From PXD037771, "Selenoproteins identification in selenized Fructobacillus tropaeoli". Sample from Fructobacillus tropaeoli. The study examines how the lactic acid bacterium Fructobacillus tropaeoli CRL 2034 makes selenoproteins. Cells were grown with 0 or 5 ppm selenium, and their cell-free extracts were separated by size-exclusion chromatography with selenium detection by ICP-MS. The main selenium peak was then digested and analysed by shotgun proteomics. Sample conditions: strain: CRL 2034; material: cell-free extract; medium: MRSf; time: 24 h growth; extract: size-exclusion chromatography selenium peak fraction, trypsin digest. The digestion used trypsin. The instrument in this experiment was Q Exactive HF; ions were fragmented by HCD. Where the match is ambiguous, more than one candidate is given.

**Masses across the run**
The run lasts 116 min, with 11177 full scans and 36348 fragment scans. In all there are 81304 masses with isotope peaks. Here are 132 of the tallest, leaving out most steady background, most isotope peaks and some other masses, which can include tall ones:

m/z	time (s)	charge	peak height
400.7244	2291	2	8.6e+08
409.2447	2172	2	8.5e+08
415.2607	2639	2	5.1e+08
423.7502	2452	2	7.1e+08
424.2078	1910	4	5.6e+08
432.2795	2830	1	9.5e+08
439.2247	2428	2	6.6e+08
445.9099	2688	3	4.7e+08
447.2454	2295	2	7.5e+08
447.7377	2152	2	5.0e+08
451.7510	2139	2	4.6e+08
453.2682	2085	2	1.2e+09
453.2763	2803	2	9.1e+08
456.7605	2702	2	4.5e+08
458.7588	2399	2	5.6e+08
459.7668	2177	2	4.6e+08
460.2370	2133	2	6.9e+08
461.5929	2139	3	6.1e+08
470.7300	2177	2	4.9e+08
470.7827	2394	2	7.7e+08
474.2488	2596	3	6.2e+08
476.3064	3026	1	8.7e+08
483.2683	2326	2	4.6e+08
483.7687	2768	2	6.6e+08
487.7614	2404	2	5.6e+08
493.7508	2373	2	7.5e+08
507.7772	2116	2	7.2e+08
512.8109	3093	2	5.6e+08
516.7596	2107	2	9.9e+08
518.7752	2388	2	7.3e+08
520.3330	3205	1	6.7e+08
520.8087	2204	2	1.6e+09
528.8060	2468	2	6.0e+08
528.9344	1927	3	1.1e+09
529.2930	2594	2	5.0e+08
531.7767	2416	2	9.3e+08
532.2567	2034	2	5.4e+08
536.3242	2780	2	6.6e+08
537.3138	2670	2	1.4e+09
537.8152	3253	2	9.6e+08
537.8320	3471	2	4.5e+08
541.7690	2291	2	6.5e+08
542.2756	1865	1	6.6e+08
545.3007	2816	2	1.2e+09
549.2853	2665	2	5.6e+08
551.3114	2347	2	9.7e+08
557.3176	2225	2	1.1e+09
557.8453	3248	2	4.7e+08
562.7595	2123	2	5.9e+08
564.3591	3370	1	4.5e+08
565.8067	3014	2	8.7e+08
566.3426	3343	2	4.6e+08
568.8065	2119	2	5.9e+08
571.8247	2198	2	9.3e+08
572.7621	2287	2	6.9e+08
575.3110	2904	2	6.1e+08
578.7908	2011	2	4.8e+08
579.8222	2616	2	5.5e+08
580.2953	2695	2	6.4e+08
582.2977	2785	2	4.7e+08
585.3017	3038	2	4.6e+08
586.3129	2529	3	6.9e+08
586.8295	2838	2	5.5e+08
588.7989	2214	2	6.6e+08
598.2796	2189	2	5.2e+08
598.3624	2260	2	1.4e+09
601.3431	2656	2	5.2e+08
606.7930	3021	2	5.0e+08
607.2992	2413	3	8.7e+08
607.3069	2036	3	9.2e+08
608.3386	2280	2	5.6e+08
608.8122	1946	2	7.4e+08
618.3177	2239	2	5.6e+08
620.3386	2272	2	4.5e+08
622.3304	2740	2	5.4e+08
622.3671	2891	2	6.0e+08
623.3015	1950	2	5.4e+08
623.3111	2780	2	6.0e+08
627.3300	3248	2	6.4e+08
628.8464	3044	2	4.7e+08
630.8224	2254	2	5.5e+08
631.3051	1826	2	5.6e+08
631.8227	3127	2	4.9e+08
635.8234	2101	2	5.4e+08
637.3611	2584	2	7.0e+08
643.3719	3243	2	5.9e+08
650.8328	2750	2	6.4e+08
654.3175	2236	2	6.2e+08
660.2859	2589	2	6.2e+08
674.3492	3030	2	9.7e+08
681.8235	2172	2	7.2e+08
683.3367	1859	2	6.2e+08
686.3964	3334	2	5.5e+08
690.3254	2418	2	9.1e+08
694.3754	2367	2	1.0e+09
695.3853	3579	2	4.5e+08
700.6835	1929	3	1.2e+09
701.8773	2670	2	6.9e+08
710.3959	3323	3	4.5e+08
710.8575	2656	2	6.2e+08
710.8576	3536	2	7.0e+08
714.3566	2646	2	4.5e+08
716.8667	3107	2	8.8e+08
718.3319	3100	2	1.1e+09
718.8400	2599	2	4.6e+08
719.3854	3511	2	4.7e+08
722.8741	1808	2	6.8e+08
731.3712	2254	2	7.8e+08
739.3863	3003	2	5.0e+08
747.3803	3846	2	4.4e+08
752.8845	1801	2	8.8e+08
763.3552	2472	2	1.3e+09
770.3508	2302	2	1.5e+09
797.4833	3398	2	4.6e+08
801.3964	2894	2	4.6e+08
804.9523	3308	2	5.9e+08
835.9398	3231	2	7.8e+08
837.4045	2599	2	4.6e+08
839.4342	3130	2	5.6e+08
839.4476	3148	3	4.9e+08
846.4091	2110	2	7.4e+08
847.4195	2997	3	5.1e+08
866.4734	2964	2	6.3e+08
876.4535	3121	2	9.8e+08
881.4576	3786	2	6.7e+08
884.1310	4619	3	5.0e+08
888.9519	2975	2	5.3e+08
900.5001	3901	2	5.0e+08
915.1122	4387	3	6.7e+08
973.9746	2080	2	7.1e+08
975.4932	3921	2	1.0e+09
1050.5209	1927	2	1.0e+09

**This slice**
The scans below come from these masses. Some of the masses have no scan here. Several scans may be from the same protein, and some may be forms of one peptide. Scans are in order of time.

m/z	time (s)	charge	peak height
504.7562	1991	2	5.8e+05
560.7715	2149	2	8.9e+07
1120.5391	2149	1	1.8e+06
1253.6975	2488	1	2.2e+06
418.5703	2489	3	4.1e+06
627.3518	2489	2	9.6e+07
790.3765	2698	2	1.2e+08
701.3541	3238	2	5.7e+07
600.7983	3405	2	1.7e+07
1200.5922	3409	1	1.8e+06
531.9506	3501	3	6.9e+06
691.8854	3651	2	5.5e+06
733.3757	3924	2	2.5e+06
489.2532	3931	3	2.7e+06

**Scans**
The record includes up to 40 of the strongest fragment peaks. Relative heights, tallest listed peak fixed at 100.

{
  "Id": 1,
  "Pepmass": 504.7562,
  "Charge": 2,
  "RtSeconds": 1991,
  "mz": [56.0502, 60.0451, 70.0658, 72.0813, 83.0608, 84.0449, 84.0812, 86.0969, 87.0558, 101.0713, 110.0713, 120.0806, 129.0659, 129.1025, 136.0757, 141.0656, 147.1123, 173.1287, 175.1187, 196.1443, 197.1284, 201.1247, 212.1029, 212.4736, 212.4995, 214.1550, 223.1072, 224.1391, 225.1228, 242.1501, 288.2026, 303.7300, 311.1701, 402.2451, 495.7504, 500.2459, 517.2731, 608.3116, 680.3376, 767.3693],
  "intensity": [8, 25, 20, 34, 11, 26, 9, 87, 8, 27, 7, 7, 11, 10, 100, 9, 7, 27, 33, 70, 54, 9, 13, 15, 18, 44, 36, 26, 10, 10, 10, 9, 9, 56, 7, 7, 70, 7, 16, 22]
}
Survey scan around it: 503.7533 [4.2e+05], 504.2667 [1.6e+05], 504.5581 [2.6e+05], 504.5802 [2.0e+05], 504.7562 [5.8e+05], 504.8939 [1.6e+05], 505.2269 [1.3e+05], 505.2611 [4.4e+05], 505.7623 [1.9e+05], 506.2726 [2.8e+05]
Likeliest peptide: LQSGDITM(ox)K (uncertain)
Labelled peaks: 86.0969 -> imm. L/I, 214.1550 -> a2, 101.0713 -> imm. Q, 224.1391 -> b2-H2O, 84.0449 -> imm. Q-NH3, 60.0451 -> imm. S, 767.3693 -> y7, 680.3376 -> y6, 129.1025 -> y1-H2O, 225.1228 -> b2-NH3, 242.1501 -> b2, 311.1701 -> b3-H2O, 84.0812 -> imm. K-NH3, 147.1123 -> y1, 495.7504 -> precursor-H2O(2+)

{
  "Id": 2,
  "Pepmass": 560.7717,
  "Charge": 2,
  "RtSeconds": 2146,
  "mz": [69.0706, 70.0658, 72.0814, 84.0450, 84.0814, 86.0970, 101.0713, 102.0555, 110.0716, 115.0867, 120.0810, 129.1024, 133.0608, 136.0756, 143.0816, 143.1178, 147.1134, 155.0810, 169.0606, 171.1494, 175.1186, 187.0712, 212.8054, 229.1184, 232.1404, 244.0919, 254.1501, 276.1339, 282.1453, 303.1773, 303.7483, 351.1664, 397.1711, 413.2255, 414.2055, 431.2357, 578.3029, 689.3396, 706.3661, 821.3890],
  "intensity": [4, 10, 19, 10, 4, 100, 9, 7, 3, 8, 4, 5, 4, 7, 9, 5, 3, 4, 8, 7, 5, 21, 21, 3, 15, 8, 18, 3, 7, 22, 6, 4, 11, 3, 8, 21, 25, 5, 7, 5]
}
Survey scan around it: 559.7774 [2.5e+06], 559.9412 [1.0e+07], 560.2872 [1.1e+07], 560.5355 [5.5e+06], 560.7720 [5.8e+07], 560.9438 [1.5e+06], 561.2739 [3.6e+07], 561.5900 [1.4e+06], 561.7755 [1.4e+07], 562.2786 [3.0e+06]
Likeliest peptide: EGIDQFQAGR (secure)
Labelled peaks: 86.0970 -> imm. L/I, 578.3029 -> y5, 303.1773 -> y3, 187.0712 -> b2, 431.2357 -> y4, 232.1404 -> y2, 397.1711 -> b4-H2O, 84.0450 -> imm. E-H2O, 101.0713 -> imm. Q, 169.0606 -> b2-H2O, 244.0919 -> int. DQ, 414.2055 -> y4-NH3, 282.1453 -> b3-H2O, 706.3661 -> y6, 102.0555 -> a1, 175.1186 -> y1, 821.3890 -> y7, 689.3396 -> y6-NH3, 120.0810 -> imm. F, 413.2255 -> y4-H2O, 229.1184 -> int. ID, 276.1339 -> int. QF

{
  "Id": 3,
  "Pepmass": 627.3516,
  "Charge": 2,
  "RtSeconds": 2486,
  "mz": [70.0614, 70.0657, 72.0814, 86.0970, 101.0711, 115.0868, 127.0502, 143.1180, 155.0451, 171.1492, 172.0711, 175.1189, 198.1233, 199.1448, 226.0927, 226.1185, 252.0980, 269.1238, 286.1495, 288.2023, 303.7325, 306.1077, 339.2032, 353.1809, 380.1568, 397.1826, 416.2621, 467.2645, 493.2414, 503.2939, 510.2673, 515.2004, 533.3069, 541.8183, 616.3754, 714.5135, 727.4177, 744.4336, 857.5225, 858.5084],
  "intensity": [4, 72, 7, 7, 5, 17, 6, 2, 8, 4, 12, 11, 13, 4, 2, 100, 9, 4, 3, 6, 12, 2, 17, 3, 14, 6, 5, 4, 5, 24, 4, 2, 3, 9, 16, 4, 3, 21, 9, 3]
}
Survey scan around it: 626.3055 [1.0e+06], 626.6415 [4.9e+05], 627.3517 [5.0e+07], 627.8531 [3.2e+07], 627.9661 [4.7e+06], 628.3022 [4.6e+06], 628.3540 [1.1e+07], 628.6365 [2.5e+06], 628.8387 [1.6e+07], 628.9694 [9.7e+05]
Likeliest peptide: GNPQIQISQLR (secure)
Labelled peaks: 226.1185 -> int. PQ, 70.0657 -> imm. P, 503.2939 -> y4, 744.4336 -> y6, 339.2032 -> int. PQI, 616.3754 -> y5, 380.1568 -> b4-NH3, 198.1233 -> int. PQ-CO, 172.0711 -> b2, 175.1189 -> y1, 857.5225 -> y7, 252.0980 -> b3-NH3, 541.8183 -> y9(2+), 155.0451 -> b2-NH3, 86.0970 -> imm. L/I, 397.1826 -> b4, 288.2023 -> y2, 493.2414 -> b5-NH3, 101.0711 -> imm. Q, 416.2621 -> y3, 510.2673 -> b5, 269.1238 -> b3, 727.4177 -> y6-NH3, 533.3069 -> y9-NH3(2+)

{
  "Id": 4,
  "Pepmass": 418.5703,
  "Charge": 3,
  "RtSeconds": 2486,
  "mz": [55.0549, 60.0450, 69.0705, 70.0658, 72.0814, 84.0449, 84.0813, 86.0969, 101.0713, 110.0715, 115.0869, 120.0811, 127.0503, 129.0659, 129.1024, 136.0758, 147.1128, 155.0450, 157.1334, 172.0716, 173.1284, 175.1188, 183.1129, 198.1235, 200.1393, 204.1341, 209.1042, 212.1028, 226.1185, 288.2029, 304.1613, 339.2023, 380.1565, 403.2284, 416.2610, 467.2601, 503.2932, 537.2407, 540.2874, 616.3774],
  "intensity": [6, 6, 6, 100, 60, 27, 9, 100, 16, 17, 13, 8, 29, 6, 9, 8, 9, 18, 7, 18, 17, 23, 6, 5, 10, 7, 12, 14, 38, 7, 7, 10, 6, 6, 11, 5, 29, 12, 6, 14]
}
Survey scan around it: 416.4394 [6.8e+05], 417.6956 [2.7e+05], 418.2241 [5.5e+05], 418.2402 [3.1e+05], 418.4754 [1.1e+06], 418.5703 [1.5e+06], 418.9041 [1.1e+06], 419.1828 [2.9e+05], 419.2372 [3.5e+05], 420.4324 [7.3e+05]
Same neutral mass as scan 3, at another charge and at about the same time. Shared peaks include scan 3's b2, y1, y2, y3, y4 and y5.
Likeliest peptide: GNPQIQISQLR (secure)
Labelled peaks: 86.0969 -> imm. L/I, 70.0658 -> imm. P, 226.1185 -> int. PQ, 503.2932 -> y4, 84.0449 -> imm. Q-NH3, 175.1188 -> y1, 155.0450 -> b2-NH3, 172.0716 -> b2, 101.0713 -> imm. Q, 212.1028 -> int. NP, 616.3774 -> y5, 416.2610 -> y3, 339.2023 -> int. PQI, 288.2029 -> y2, 380.1565 -> b4-NH3, 60.0450 -> imm. S, 198.1235 -> int. PQ-CO, 467.2601 -> int. PQIQ

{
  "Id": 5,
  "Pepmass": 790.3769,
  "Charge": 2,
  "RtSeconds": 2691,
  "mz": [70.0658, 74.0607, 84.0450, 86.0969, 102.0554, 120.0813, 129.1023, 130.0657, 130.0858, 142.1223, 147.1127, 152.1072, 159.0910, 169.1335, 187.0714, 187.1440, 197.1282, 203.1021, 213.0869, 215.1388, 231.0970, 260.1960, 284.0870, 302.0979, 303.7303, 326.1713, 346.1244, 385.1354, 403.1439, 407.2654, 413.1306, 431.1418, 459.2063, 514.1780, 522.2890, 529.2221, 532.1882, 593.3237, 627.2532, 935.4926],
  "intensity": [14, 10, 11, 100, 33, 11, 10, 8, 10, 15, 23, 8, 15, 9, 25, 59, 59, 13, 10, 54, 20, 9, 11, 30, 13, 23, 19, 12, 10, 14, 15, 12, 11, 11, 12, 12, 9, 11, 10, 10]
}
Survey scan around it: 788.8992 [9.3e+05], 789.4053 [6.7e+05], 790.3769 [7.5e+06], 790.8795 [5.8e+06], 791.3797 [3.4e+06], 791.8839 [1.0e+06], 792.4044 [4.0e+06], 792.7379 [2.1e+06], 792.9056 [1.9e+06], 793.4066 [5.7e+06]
Likeliest peptide: LTEDGEPSSAADFIK (secure)
Labelled peaks: 86.0969 -> imm. L/I, 187.1440 -> a2, 197.1282 -> b2-H2O, 215.1388 -> b2, 102.0554 -> imm. E, 302.0979 -> int. EDG, 187.0714 -> int. GE, 147.1127 -> y1, 326.1713 -> b3-H2O, 231.0970 -> int. TE, 346.1244 -> int. TED, 407.2654 -> y3, 70.0658 -> imm. P, 203.1021 -> int. TE-CO, 529.2221 -> int. PSSAAD, 431.1418 -> int. EDGE, 522.2890 -> y4, 120.0813 -> imm. F, 84.0450 -> imm. E-H2O, 284.0870 -> int. EDG-H2O, 459.2063 -> b4, 593.3237 -> y5, 130.0858 -> y1-NH3, 74.0607 -> imm. T, 129.1023 -> y1-H2O, 935.4926 -> y9, 213.0869 -> int. TE-H2O, 403.1439 -> int. TEDG, 627.2532 -> b6-H2O, 260.1960 -> y2

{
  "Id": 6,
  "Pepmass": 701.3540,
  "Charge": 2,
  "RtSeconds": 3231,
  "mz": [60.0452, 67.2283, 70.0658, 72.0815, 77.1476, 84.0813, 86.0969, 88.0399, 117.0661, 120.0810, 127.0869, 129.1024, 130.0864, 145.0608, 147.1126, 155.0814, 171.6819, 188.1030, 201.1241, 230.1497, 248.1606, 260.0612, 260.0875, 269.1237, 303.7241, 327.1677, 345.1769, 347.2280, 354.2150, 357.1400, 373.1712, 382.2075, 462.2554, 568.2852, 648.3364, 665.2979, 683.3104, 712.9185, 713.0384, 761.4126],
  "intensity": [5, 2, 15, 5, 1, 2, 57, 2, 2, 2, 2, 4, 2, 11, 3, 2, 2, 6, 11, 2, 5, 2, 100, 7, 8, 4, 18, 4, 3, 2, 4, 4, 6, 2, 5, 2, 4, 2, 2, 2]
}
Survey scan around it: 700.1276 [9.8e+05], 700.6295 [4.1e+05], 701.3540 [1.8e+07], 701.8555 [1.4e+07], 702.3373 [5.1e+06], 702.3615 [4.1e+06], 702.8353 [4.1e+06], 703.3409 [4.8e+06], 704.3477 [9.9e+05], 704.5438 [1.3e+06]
Likeliest peptide: SGDIPGNLWDVTK (secure)
Labelled peaks: 260.0875 -> b3, 86.0969 -> imm. L/I, 345.1769 -> a4, 70.0658 -> imm. P, 201.1241 -> int. VT, 145.0608 -> b2, 269.1237 -> int. PGN, 462.2554 -> y4, 648.3364 -> y5, 248.1606 -> y2, 60.0452 -> a1, 72.0815 -> imm. V, 373.1712 -> b4, 382.2075 -> int. IPGN, 683.3104 -> int. PGNLWD, 129.1024 -> y1-H2O, 347.2280 -> y3, 147.1126 -> y1, 761.4126 -> y6, 84.0813 -> imm. K-NH3, 568.2852 -> int. PGNLW, 155.0814 -> int. PG, 88.0399 -> imm. D, 230.1497 -> y2-H2O, 130.0864 -> y1-NH3, 117.0661 -> a2, 127.0869 -> int. PG-CO

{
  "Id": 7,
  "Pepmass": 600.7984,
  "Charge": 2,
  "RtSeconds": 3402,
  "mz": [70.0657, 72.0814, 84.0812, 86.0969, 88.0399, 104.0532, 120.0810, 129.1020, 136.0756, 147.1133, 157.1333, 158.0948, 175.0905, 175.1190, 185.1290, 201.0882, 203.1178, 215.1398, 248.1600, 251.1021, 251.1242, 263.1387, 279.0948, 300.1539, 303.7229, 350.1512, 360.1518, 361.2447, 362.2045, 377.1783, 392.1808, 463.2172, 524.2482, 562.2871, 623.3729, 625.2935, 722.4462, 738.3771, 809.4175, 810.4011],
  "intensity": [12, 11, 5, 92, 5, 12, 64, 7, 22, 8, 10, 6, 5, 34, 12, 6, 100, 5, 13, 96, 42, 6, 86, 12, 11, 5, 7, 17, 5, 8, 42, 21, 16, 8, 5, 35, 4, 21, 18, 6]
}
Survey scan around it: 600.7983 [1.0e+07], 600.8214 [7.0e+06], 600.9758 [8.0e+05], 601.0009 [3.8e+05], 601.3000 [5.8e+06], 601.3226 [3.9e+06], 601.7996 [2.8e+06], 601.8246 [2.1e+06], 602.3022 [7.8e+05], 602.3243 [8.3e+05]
Likeliest peptide: DYLALTFSDR (secure)
Labelled peaks: 251.1021 -> a2, 86.0969 -> imm. L/I, 279.0948 -> b2, 120.0810 -> imm. F, 392.1808 -> b3, 625.2935 -> y5, 175.1190 -> y1, 136.0756 -> imm. Y, 463.2172 -> b4, 738.3771 -> y6, 809.4175 -> y7, 524.2482 -> y4, 185.1290 -> int. LA, 157.1333 -> int. LA-CO, 377.1783 -> y3, 360.1518 -> y3-NH3, 158.0948 -> y1-NH3, 215.1398 -> int. LT, 362.2045 -> int. LTF, 88.0399 -> a1
Likely also present: FMAEVYVLTK (2+, m/z 600.82): 147.1133 -> y1, 248.1600 -> y2, 350.1512 -> b3, 361.2447 -> y3, 623.3729 -> y5, 722.4462 -> y6

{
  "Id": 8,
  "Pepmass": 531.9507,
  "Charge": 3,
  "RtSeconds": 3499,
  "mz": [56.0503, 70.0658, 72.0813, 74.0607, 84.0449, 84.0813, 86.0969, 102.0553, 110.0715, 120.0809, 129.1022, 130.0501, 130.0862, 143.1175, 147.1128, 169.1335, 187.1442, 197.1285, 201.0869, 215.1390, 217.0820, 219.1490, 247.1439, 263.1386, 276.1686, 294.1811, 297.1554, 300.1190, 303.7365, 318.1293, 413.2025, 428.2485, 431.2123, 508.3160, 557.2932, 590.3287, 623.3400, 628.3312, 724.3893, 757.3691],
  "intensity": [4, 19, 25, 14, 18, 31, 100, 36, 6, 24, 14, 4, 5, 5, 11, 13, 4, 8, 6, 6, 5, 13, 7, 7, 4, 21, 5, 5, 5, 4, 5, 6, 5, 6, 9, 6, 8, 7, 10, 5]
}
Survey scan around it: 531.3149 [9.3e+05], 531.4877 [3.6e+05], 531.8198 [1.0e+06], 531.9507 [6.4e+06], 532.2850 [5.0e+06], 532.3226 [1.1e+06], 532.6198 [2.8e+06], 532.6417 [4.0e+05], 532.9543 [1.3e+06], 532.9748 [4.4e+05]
Likeliest peptide: KADLEAELTDTIFK (secure)
Labelled peaks: 86.0969 -> imm. L/I, 102.0553 -> imm. E, 84.0813 -> imm. K-NH3, 120.0809 -> imm. F, 294.1811 -> y2, 84.0449 -> imm. E-H2O, 74.0607 -> y1(2+), 129.1022 -> y1-H2O, 147.1128 -> y1, 724.3893 -> y6, 557.2932 -> b5, 197.1285 -> int. LT-H2O, 623.3400 -> y5, 628.3312 -> b6, 215.1390 -> int. LT, 428.2485 -> b4, 201.0869 -> int. EA, 508.3160 -> y4, 130.0862 -> y1-NH3, 217.0820 -> int. TD, 297.1554 -> b3-H2O, 300.1190 -> int. TDT-H2O, 757.3691 -> b7, 431.2123 -> int. LTDT, 318.1293 -> int. TDT, 187.1442 -> int. LT-CO, 276.1686 -> y2-H2O

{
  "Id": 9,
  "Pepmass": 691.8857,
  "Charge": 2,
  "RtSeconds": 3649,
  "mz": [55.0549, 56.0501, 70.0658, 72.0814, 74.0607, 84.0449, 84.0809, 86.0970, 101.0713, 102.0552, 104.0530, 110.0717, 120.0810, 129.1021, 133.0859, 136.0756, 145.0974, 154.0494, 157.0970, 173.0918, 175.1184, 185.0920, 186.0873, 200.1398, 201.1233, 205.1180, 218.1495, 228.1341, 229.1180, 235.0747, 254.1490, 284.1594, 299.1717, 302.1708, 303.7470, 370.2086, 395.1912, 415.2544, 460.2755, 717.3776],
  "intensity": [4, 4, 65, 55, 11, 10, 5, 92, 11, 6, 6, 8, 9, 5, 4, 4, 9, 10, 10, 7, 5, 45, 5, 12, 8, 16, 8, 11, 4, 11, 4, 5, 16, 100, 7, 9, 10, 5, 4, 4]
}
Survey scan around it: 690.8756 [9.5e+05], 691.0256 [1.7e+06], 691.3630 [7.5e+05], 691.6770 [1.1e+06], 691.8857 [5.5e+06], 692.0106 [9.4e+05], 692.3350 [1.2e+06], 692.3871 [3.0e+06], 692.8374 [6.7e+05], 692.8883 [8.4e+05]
Likeliest peptide: unknown

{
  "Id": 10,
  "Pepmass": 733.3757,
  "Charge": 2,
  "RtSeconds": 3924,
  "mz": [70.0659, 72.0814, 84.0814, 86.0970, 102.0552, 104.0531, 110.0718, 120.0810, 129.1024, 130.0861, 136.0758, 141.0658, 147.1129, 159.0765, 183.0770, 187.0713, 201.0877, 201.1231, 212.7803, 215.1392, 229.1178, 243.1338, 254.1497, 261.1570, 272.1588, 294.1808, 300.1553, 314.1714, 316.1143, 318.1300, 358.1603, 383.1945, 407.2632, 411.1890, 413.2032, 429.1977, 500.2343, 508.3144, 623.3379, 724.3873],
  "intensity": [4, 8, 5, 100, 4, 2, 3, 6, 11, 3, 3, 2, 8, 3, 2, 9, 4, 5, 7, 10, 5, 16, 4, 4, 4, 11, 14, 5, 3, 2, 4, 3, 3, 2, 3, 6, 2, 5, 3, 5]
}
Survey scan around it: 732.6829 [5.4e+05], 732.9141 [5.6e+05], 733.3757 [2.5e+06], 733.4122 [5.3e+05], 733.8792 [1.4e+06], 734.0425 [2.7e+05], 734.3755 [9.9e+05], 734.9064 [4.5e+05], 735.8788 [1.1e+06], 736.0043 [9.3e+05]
Relative to scan 8, the neutral mass is about 128.09 Da lighter. The peaks in common include scan 8's y1, y2, y4, y5 and y6. Shifted by that mass: that scan's b4 to 300.1553 (b3 here), b5 to 429.1977 (b4 here), b6 to 500.2343 (b5 here).
Likeliest peptide: ADLEAELTDTIFK (secure)
Labelled peaks: 86.0970 -> imm. L/I, 243.1338 -> int. LE, 300.1553 -> b3, 294.1808 -> y2, 129.1024 -> y1-H2O, 215.1392 -> int. LT, 187.0713 -> b2, 147.1129 -> y1, 429.1977 -> b4, 120.0810 -> imm. F, 314.1714 -> int. LEA, 508.3144 -> y4, 201.1231 -> int. DL-CO, 229.1178 -> int. DL, 724.3873 -> y6, 84.0814 -> imm. K-NH3, 261.1570 -> int. IF, 201.0877 -> int. EA, 272.1588 -> a3, 358.1603 -> int. DLE, 102.0552 -> imm. E, 407.2632 -> y3, 130.0861 -> y1-NH3, 623.3379 -> y5, 159.0765 -> a2, 183.0770 -> int. EA-H2O, 411.1890 -> b4-H2O, 318.1300 -> int. TDT, 500.2343 -> b5

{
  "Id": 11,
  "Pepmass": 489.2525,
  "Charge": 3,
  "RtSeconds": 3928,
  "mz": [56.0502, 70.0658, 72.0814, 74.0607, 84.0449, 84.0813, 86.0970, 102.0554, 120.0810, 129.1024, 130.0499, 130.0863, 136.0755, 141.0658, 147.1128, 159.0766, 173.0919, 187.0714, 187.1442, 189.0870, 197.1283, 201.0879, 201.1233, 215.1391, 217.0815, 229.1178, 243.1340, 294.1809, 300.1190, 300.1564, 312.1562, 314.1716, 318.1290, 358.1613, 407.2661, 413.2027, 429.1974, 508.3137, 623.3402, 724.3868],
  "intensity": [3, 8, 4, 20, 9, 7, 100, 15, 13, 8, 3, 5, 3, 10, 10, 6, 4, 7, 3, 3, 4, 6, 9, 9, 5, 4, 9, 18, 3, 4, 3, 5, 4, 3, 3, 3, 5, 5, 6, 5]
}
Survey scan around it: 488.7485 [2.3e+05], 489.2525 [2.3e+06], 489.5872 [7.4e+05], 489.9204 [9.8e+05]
Same neutral mass as scan 10, at another charge and at about the same time. Shared peaks include scan 10's b3, b4, y1, y2, y3, y4, y5 and y6.
Likeliest peptide: ADLEAELTDTIFK (secure)
Labelled peaks: 86.0970 -> imm. L/I, 74.0607 -> y1(2+), 294.1809 -> y2, 102.0554 -> imm. E, 120.0810 -> imm. F, 147.1128 -> y1, 215.1391 -> int. LT, 243.1340 -> int. LE, 201.1233 -> int. DL-CO, 84.0449 -> imm. E-H2O, 129.1024 -> y1-H2O, 187.0714 -> b2, 84.0813 -> imm. K-NH3, 159.0766 -> a2, 623.3402 -> y5, 201.0879 -> int. EA, 508.3137 -> y4, 724.3868 -> y6, 217.0815 -> int. TD, 130.0863 -> y1-NH3, 314.1716 -> int. LEA, 429.1974 -> b4, 300.1564 -> b3, 229.1178 -> int. DL, 173.0919 -> int. EA-CO, 197.1283 -> int. LT-H2O, 318.1290 -> int. TDT, 187.1442 -> int. LT-CO, 358.1613 -> int. DLE, 407.2661 -> y3, 300.1190 -> int. TDT-H2O, 189.0870 -> int. TD-CO

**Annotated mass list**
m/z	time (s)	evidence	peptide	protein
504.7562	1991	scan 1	LQSGDITM(ox)K (only a guess)	Phage tail protein (A0A3F3HD74), if the peptide is right
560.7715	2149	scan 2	EGIDQFQAGR	HD superfamily (YhaM) (A0ABN9YP78)
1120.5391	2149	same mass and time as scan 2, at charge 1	EGIDQFQAGR	HD superfamily (YhaM) (A0ABN9YP78)
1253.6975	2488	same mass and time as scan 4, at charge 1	GNPQIQISQLR	a variant or close relative of HD superfamily (YhaM) (A0ABN9YP78)
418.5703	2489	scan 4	GNPQIQISQLR	a variant or close relative of HD superfamily (YhaM) (A0ABN9YP78)
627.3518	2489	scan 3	GNPQIQISQLR	a variant or close relative of HD superfamily (YhaM) (A0ABN9YP78)
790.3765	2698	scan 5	LTEDGEPSSAADFIK	HD superfamily (YhaM) (A0ABN9YP78)
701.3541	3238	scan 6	SGDIPGNLWDVTK	HD superfamily (YhaM) (A0ABN9YP78)
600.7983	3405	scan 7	DYLALTFSDR	HD superfamily (YhaM) (A0ABN9YP78)
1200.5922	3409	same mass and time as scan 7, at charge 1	DYLALTFSDR	HD superfamily (YhaM) (A0ABN9YP78)
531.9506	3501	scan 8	KADLEAELTDTIFK	a variant or close relative of HD superfamily (YhaM) (A0ABN9YP78)
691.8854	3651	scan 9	unknown	-
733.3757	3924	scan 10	ADLEAELTDTIFK	a variant or close relative of HD superfamily (YhaM) (A0ABN9YP78)
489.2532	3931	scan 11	ADLEAELTDTIFK	a variant or close relative of HD superfamily (YhaM) (A0ABN9YP78)

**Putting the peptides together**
- Scans 2, 3, 4, 5, 6, 7, 8, 10 and 11: 7 peptides of HD superfamily (YhaM) (R53137_KAKDMLNK_00578, A0ABN9YP78) or of its close relatives.